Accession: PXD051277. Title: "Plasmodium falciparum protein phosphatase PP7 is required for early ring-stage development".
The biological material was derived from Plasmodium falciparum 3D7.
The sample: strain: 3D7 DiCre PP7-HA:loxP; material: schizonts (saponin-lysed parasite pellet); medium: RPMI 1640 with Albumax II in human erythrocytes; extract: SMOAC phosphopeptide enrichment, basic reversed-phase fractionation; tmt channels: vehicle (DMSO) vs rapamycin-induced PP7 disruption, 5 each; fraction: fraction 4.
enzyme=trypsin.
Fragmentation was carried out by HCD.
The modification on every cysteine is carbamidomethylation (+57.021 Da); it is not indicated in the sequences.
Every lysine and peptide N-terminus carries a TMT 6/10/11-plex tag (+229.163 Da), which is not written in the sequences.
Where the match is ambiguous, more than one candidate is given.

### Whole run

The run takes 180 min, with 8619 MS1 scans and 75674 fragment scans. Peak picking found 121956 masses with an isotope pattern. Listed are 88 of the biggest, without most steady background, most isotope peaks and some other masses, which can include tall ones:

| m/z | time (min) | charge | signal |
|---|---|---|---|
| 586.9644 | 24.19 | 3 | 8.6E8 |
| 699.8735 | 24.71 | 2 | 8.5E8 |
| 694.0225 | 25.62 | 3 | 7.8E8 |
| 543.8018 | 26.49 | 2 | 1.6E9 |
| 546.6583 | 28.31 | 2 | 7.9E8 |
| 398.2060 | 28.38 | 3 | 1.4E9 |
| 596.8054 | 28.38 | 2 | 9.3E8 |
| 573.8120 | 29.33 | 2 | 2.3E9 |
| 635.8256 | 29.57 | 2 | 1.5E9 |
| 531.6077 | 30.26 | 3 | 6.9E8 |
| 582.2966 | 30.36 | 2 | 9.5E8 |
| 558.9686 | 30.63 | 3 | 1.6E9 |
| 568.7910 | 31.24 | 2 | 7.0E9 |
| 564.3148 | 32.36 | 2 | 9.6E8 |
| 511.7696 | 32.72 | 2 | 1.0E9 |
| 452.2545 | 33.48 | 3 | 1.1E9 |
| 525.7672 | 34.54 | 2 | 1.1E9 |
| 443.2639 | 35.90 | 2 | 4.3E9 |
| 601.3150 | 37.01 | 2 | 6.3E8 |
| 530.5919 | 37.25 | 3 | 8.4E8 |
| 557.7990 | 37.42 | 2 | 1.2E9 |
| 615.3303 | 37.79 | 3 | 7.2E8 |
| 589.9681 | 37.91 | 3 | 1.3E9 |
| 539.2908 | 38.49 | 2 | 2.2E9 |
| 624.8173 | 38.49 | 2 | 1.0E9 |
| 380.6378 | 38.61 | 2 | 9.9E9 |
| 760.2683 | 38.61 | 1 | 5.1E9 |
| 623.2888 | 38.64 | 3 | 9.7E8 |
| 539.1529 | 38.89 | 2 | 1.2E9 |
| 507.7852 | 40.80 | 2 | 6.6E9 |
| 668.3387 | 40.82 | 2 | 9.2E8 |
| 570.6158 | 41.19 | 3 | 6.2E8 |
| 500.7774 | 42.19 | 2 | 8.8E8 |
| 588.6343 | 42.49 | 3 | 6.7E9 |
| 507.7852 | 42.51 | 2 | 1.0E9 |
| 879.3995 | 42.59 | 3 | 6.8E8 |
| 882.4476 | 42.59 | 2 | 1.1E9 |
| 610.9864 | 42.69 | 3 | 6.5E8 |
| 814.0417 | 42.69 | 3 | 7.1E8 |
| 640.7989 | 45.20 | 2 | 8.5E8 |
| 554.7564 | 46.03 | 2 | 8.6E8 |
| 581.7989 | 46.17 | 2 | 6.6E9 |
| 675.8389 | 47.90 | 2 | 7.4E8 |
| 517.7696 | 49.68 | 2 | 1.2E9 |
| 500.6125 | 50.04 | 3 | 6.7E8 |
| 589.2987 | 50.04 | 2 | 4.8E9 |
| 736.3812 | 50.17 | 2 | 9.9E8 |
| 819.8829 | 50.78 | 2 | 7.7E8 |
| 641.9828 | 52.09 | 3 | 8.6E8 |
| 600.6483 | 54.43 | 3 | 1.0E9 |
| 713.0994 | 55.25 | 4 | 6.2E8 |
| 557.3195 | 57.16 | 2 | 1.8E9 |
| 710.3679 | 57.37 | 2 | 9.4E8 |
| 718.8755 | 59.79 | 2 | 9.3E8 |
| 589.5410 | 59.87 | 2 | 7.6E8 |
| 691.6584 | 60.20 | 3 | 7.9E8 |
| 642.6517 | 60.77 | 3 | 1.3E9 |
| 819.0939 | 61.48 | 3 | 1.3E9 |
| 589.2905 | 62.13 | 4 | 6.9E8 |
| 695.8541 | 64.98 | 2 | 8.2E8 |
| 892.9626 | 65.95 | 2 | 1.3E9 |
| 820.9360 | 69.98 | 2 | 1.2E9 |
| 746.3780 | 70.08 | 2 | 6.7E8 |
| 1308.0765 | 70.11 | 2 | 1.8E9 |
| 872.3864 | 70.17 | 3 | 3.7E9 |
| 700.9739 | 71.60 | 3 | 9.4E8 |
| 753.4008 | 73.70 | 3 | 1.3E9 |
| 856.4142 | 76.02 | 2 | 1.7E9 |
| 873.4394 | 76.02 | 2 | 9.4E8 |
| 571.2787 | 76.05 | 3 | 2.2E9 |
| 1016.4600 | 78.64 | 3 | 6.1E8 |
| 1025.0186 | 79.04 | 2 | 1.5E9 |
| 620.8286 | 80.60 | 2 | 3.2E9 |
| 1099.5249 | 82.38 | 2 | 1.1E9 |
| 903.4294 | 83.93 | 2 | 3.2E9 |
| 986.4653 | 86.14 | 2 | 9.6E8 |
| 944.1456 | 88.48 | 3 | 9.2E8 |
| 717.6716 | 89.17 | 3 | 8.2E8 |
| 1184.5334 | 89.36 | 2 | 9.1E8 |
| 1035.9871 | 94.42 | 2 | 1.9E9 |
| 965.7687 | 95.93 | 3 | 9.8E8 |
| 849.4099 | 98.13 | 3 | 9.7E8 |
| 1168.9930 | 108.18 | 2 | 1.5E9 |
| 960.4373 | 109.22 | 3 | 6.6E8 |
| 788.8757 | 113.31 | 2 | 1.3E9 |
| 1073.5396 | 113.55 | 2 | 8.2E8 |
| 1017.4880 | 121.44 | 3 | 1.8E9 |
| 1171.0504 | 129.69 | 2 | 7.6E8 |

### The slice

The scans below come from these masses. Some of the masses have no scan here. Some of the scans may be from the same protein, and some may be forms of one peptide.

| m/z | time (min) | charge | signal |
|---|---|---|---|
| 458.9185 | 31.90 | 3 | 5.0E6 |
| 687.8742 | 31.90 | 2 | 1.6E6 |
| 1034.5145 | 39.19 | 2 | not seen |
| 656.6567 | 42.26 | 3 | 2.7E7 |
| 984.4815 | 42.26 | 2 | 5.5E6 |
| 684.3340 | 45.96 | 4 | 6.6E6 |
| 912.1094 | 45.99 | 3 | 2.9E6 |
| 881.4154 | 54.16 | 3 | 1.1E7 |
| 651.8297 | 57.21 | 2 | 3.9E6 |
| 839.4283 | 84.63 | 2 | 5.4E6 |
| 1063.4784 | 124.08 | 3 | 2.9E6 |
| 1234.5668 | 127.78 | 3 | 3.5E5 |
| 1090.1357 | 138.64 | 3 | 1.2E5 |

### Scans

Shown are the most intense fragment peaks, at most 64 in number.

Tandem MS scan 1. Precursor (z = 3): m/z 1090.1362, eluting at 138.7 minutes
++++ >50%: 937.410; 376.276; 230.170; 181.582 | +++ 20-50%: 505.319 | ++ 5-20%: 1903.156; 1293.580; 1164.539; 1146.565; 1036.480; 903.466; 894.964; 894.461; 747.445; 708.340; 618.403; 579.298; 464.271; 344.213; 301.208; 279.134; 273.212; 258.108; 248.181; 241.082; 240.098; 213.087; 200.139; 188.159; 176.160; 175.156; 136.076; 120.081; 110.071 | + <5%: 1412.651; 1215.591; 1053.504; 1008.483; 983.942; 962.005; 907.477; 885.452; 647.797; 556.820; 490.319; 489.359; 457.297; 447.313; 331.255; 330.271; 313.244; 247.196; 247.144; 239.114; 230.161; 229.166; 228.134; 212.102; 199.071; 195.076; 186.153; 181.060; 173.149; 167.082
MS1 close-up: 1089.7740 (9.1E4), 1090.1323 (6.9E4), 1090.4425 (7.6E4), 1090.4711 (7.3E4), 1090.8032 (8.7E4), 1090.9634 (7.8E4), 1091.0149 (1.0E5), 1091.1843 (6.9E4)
Proposed sequence: AYDENDVQEFVNLCS[Phospho]S[Phospho]TCEIEK
Confidence in the match: possible, 45%
Competing matches: AYDENDVQEFVNLCS[Phospho]ST[Phospho]CEIEK (unlikely, 25%); AYDENDVQEFVNLCSS[Phospho]T[Phospho]CEIEK (unlikely, 25%)
From: Armadillo-domain containing rhoptry protein (PF3D7_0414900, C0H4A5)
Peak identities (first sequence):
* 376.276 = y1
* 505.319 = y2
* 618.403 = y3
* 747.445 = y4
* 907.477 = y5
* 301.208 = b1
* 464.271 = b2
* 579.298 = b3
* 708.340 = b4
* 937.410 = b6
* 1036.480 = b7
* 1164.539 = b8
* 1293.580 = b9
* 273.212 = a1
* 1008.483 = a7
* 120.081 = immonium F
* 136.076 = immonium Y
* 230.170 = cleaved tag

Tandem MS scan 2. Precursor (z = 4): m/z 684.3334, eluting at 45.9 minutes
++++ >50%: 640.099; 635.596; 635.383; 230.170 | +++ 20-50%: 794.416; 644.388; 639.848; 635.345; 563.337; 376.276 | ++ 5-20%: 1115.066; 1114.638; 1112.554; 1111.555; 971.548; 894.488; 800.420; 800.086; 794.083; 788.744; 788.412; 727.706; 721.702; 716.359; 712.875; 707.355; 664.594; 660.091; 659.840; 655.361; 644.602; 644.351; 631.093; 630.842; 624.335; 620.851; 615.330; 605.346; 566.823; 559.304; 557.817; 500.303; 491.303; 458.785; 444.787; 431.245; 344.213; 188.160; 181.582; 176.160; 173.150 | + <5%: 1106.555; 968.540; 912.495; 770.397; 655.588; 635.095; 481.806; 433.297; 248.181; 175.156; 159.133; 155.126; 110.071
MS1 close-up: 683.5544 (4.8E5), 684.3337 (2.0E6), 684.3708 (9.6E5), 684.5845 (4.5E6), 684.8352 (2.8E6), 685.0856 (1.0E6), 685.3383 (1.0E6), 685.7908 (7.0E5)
Proposed sequence: NSQKT[Phospho]DDS[Phospho]DYKNDK
Confidence in the match: confident, 99%
From: Uncharacterized protein (PF3D7_0924100, Q8I2R6)
Peak identities:
* 376.276 = y1
* 491.303 = y2
* 605.346 = y3
* 481.806 = y4 2+
* 563.337 = y5 2+
* 620.851 = y6 2+
* 344.213 = b1
* 431.245 = b2
* 559.304 = b3
* 458.785 = b4 2+
* 655.361 = y7-H3PO4 2+
* 712.875 = y8-H3PO4 2+
* 500.303 = b5-H3PO4 2+
* 557.817 = b6-H3PO4 2+
* 615.330 = b7-H3PO4 2+
* 659.840 = precursor-H3PO4 4+
* 230.170 = cleaved tag
* 660.091 = precursor-H3PO4 4+ iso1

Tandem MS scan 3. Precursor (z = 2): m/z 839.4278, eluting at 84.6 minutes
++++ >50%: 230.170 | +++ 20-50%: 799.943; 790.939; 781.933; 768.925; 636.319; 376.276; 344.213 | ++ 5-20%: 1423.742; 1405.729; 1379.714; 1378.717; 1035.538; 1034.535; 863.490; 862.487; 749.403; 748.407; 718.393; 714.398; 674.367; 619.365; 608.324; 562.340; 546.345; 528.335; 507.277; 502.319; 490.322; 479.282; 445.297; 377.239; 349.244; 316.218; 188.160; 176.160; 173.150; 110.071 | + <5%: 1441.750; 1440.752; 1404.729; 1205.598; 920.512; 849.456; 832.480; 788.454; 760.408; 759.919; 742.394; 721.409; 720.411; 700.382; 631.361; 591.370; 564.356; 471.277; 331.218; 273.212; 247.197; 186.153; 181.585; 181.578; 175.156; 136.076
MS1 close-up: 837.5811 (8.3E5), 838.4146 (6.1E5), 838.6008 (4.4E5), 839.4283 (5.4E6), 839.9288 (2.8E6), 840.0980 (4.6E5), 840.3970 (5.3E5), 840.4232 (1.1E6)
Proposed sequence: NYELIGDTS[Phospho]K
Confidence in the match: probable, 90%
Competing matches: NYELIGDT[Phospho]SK (unlikely, 5%)
From: Stearoyl-CoA desaturase (PF3D7_0511200, Q8I0W9)
Peak identities (first sequence):
* 376.276 = y1
* 344.213 = b1
* 507.277 = b2
* 636.319 = b3
* 749.403 = b4
* 862.487 = b5
* 1034.535 = b7
* 445.297 = y2-H3PO4
* 546.345 = y3-H3PO4
* 718.393 = y5-H3PO4
* 316.218 = a1
* 479.282 = a2
* 608.324 = a3
* 721.409 = a4
* 136.076 = immonium Y
* 230.170 = cleaved tag

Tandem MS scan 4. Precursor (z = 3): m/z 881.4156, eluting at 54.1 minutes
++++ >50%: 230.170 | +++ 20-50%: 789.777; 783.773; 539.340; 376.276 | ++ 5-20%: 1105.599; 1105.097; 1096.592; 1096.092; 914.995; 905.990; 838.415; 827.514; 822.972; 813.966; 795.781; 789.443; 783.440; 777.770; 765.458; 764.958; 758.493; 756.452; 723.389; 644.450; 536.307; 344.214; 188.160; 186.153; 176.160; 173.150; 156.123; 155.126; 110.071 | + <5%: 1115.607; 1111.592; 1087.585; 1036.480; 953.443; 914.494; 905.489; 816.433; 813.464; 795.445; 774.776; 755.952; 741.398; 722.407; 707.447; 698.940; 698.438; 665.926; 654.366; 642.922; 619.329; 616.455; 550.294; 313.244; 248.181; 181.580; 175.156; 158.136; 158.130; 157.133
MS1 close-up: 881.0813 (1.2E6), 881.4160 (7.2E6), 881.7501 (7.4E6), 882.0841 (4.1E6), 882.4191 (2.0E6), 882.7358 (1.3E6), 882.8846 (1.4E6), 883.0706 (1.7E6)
Proposed sequence: unassigned

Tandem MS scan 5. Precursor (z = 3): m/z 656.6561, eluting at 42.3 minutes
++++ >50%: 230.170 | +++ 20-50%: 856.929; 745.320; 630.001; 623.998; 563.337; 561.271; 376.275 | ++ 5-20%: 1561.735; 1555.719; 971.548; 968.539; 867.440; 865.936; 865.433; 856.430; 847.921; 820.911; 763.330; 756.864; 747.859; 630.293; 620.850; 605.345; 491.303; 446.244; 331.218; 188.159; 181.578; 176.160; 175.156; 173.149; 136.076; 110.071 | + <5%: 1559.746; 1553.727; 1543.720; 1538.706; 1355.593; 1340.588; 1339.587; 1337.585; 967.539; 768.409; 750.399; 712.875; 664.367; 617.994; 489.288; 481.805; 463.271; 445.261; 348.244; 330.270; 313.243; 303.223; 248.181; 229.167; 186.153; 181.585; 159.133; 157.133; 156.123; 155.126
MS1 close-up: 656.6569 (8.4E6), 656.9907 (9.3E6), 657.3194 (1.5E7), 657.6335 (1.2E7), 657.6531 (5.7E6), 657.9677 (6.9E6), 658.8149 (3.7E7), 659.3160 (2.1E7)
Relative to scan 2, this peptide measures about 766.36 Da lighter. Shared peaks include scan 2's y1, y2, y3, y4 2+, y5 2+ and y6 2+.
Proposed sequence: TDDS[Phospho]DYKNDK
Confidence in the match: confident, 99%
From: Uncharacterized protein (PF3D7_0924100, Q8I2R6)
Peak identities:
* 376.275 = y1
* 491.303 = y2
* 605.345 = y3
* 481.805 = y4 2+
* 563.337 = y5 2+
* 620.850 = y6 2+
* 331.218 = b1
* 446.244 = b2
* 561.271 = b3
* 712.875 = y8-H3PO4 2+
* 630.293 = b4-H3PO4
* 745.320 = b5-H3PO4
* 747.859 = b9-H3PO4 2+
* 303.223 = a1
* 623.998 = precursor-H3PO4 3+
* 750.399 = DYKN internal
* 136.076 = immonium Y
* 230.170 = cleaved tag

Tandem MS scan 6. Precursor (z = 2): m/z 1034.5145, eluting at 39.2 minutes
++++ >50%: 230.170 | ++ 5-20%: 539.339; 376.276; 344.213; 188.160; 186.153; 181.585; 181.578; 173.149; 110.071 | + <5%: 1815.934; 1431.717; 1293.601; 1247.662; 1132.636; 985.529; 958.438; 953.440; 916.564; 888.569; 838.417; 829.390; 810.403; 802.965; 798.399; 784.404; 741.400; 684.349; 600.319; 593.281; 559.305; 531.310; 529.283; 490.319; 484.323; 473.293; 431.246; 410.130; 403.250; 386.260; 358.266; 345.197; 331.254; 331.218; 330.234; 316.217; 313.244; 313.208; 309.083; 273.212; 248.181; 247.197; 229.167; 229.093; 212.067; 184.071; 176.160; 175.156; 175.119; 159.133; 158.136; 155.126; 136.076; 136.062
Compared with scan 2, this peptide measures about 666.29 Da lighter. The peaks in common include that scan's b1, b2, b3 and y1.
Proposed sequence: NSQKTDDS[Phospho]DYK
Confidence in the match: confident, 99%
From: Uncharacterized protein (PF3D7_0924100, Q8I2R6)
Peak identities:
* 376.276 = y1
* 539.339 = y2
* 344.213 = b1
* 431.246 = b2
* 559.305 = b3
* 916.564 = b4
* 1132.636 = b6
* 1247.662 = b7
* 358.266 = y1-H2O
* 838.417 = y5-H3PO4
* 953.440 = y6-H3PO4
* 1431.717 = b9-H3PO4
* 316.217 = a1
* 403.250 = a2
* 531.310 = a3
* 888.569 = a4
* 985.529 = precursor-H3PO4 2+
* 136.076 = immonium Y
* 230.170 = cleaved tag

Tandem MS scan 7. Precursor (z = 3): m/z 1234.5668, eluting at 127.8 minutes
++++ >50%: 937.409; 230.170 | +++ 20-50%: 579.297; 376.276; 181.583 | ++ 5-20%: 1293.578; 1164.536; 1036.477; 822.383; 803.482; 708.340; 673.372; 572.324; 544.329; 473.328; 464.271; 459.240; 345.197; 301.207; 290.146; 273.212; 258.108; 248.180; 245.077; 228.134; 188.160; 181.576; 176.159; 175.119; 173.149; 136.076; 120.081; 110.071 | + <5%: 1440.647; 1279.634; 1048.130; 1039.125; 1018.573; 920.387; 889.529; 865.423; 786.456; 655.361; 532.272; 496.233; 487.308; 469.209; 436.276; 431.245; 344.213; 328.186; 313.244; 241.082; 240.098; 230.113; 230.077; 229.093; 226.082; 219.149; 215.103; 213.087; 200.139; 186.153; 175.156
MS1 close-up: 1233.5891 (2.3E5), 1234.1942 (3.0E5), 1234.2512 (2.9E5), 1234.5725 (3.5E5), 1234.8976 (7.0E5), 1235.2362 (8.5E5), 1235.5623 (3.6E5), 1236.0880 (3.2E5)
Proposed sequence: AYDENDVQEFVNLCSS[Phospho]TCEIEKLEDR
Confidence in the match: possible, 40%
Competing matches: AYDENDVQEFVNLCS[Phospho]STCEIEKLEDR (unlikely, 35%); AYDENDVQEFVNLCSST[Phospho]CEIEKLEDR (unlikely, 20%)
From: Armadillo-domain containing rhoptry protein (PF3D7_0414900, C0H4A5)
Peak identities (first sequence):
* 175.119 = y1
* 290.146 = y2
* 532.272 = y4
* 889.529 = y5
* 1018.573 = y6
* 301.207 = b1
* 464.271 = b2
* 579.297 = b3
* 708.340 = b4
* 822.383 = b5
* 937.409 = b6
* 1036.477 = b7
* 1164.536 = b8
* 1293.578 = b9
* 1440.647 = b10
* 920.387 = b6-NH3
* 273.212 = a1
* 436.276 = a2
* 200.139 = VQ-CO internal
* 215.103 = DV internal
* 228.134 = VQ internal
* 230.077 = ND internal
* 230.113 = QE-CO internal
* 240.098 = QE-H2O internal
* 245.077 = DE internal
* 258.108 = QE internal
* 487.308 = EK internal
* 120.081 = immonium F
* 136.076 = immonium Y
* 230.170 = cleaved tag

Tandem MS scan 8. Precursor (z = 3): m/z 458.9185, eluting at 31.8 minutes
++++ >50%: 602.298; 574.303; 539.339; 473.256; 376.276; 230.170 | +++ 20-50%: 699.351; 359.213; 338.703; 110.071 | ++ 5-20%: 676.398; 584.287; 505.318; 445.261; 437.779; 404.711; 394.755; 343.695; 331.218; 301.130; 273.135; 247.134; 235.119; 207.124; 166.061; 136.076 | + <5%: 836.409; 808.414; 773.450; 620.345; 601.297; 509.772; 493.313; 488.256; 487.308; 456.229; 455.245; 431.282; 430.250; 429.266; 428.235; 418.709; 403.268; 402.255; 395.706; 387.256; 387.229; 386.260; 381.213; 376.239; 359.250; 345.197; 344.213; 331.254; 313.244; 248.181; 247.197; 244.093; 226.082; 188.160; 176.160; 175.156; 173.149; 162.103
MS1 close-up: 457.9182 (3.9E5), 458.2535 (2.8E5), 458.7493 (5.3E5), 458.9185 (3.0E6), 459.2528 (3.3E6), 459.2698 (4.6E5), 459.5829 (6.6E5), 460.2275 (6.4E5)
Proposed sequence: ENEPHYK
Confidence in the match: confident, 99%
From: Armadillo-domain containing rhoptry protein (PF3D7_0414900, C0H4A5)
Peak identities:
* 376.276 = y1
* 539.339 = y2
* 676.398 = y3
* 338.703 = y3 2+
* 773.450 = y4
* 387.229 = y4 2+
* 359.213 = b1
* 473.256 = b2
* 602.298 = b3
* 699.351 = b4
* 836.409 = b5
* 418.709 = b5 2+
* 359.250 = y1-NH3
* 455.245 = b2-H2O
* 456.229 = b2-NH3
* 584.287 = b3-H2O
* 331.218 = a1
* 445.261 = a2
* 574.303 = a3
* 808.414 = a5
* 207.124 = PH-CO internal
* 226.082 = NE-H2O internal
* 235.119 = PH internal
* 244.093 = NE internal
* 273.135 = HY-CO internal
* 301.130 = HY internal
* 110.071 = immonium H
* 136.076 = immonium Y
* 230.170 = cleaved tag

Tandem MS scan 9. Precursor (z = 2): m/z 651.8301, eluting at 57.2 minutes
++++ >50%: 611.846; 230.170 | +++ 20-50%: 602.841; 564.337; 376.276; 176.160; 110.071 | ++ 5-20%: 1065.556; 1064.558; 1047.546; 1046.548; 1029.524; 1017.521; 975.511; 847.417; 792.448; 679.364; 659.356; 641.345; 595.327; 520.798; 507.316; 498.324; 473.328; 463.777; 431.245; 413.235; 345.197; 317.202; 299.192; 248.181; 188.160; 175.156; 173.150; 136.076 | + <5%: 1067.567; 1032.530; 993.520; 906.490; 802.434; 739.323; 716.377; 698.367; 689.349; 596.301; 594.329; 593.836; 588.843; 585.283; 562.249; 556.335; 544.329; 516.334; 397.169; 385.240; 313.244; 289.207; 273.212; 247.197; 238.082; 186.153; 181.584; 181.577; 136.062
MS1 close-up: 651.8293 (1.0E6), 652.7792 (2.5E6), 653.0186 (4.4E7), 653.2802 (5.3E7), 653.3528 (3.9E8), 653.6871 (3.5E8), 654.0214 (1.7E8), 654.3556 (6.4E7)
Proposed sequence: S[Phospho]NIDGMK
Confidence in the match: confident, 99%
From: Armadillo-domain containing rhoptry protein (PF3D7_0414900, C0H4A5)
Peak identities:
* 376.276 = y1
* 507.316 = y2
* 564.337 = y3
* 679.364 = y4
* 792.448 = y5
* 906.490 = y6
* 397.169 = b1
* 739.323 = b4
* 413.235 = b2-H3PO4
* 641.345 = b4-H3PO4
* 698.367 = b5-H3PO4
* 596.301 = a3
* 602.841 = precursor-H3PO4 2+
* 230.170 = cleaved tag

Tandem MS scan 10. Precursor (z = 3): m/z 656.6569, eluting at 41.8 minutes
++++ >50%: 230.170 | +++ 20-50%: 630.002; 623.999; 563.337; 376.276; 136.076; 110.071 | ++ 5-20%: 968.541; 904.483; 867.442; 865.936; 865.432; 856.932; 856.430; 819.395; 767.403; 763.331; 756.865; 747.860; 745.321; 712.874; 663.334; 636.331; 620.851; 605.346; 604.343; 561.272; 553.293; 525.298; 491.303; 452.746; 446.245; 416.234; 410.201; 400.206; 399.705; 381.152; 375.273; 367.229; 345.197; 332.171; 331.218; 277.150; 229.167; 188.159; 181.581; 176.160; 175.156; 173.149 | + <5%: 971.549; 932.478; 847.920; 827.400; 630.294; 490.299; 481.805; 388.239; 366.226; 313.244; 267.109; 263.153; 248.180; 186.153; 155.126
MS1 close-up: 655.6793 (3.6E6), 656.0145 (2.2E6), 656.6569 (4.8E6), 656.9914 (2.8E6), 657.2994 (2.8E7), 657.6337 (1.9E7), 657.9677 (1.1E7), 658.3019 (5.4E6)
Same precursor as scan 5. Shared peaks include that scan's b2, b3, y1, y2, y3, y4 2+, y5 2+ and y6 2+.
Proposed sequence: TDDS[Phospho]DYKNDK
Confidence in the match: confident, 99%
From: Uncharacterized protein (PF3D7_0924100, Q8I2R6)
Peak identities:
* 376.276 = y1
* 491.303 = y2
* 605.346 = y3
* 481.805 = y4 2+
* 563.337 = y5 2+
* 620.851 = y6 2+
* 331.218 = b1
* 446.245 = b2
* 561.272 = b3
* 712.874 = y8-H3PO4 2+
* 630.294 = b4-H3PO4
* 745.321 = b5-H3PO4
* 747.860 = b9-H3PO4 2+
* 623.999 = precursor-H3PO4 3+
* 136.076 = immonium Y
* 230.170 = cleaved tag

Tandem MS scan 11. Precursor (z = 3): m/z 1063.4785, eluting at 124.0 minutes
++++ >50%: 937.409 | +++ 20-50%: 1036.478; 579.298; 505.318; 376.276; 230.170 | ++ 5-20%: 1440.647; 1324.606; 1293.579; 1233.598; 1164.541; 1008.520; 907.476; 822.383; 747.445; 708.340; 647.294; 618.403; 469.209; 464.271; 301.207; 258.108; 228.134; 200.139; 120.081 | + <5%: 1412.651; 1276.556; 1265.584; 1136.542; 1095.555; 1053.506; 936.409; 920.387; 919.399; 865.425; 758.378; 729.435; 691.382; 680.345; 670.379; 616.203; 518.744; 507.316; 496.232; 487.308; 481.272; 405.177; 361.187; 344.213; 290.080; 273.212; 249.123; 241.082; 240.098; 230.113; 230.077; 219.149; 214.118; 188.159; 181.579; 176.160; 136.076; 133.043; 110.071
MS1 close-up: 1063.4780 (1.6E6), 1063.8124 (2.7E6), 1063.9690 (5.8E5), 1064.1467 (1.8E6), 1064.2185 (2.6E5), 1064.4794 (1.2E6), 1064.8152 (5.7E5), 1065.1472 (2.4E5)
Proposed sequence: AYDENDVQEFVNLCS[Phospho]STCEIEK
Confidence in the match: probable, 95%
From: Armadillo-domain containing rhoptry protein (PF3D7_0414900, C0H4A5)
Peak identities:
* 376.276 = y1
* 505.318 = y2
* 618.403 = y3
* 747.445 = y4
* 907.476 = y5
* 1008.520 = y6
* 1095.555 = y7
* 301.207 = b1
* 464.271 = b2
* 579.298 = b3
* 708.340 = b4
* 822.383 = b5
* 937.409 = b6
* 1036.478 = b7
* 1164.541 = b8
* 1293.579 = b9
* 1440.647 = b10
* 487.308 = y2-H2O
* 729.435 = y4-H2O
* 1324.606 = y9-H3PO4
* 919.399 = b6-H2O
* 920.387 = b6-NH3
* 1276.556 = b9-NH3
* 273.212 = a1
* 680.345 = a4
* 1136.542 = a8
* 1265.584 = a9
* 1412.651 = a10
* 200.139 = VQ-CO internal
* 214.118 = VN internal
* 228.134 = VQ internal
* 230.077 = ND internal
* 230.113 = QE-CO internal
* 240.098 = QE-H2O internal
* 258.108 = QE internal
* 290.080 = CE internal
* 361.187 = FVN internal
* 405.177 = QEF internal
* 120.081 = immonium F
* 133.043 = immonium C(cam)
* 136.076 = immonium Y
* 230.170 = cleaved tag

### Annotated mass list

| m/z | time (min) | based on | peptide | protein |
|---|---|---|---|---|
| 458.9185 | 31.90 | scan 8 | ENEPHYK | Armadillo-domain containing rhoptry protein (C0H4A5) |
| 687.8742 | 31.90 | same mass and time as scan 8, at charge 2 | ENEPHYK | Armadillo-domain containing rhoptry protein (C0H4A5) |
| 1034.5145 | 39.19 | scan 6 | NSQKTDDS[Phospho]DYK | Uncharacterized protein (Q8I2R6) |
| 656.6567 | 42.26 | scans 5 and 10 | TDDS[Phospho]DYKNDK | Uncharacterized protein (Q8I2R6) |
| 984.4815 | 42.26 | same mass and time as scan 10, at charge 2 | TDDS[Phospho]DYKNDK | Uncharacterized protein (Q8I2R6) |
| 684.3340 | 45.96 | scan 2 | NSQKT[Phospho]DDS[Phospho]DYKNDK | Uncharacterized protein (Q8I2R6) |
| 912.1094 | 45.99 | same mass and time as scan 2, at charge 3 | NSQKT[Phospho]DDS[Phospho]DYKNDK | Uncharacterized protein (Q8I2R6) |
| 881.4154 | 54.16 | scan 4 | no label | - |
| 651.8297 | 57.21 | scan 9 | S[Phospho]NIDGMK | Armadillo-domain containing rhoptry protein (C0H4A5) |
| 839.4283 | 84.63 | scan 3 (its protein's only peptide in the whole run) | NYELIGDTS[Phospho]K (site uncertain) | Stearoyl-CoA desaturase (Q8I0W9) (rests on one peptide) |
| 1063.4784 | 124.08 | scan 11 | AYDENDVQEFVNLCS[Phospho]STCEIEK | Armadillo-domain containing rhoptry protein (C0H4A5) |
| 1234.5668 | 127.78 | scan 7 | AYDENDVQEFVNLCSS[Phospho]TCEIEKLEDR (site uncertain) | Armadillo-domain containing rhoptry protein (C0H4A5) |
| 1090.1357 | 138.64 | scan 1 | AYDENDVQEFVNLCS[Phospho]S[Phospho]TCEIEK (site uncertain) | Armadillo-domain containing rhoptry protein (C0H4A5) |

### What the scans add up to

- Scans 1, 7, 8, 9 and 11: 4 peptides of Armadillo-domain containing rhoptry protein (PF3D7_0414900, C0H4A5). These scans cover residues 45-70, 96-102 and 162-168 of its 275 residues.
- Scans 2, 5, 6 and 10: 3 peptides of Uncharacterized protein (PF3D7_0924100, Q8I2R6). These scans cover residues 339-352 of its 698 residues.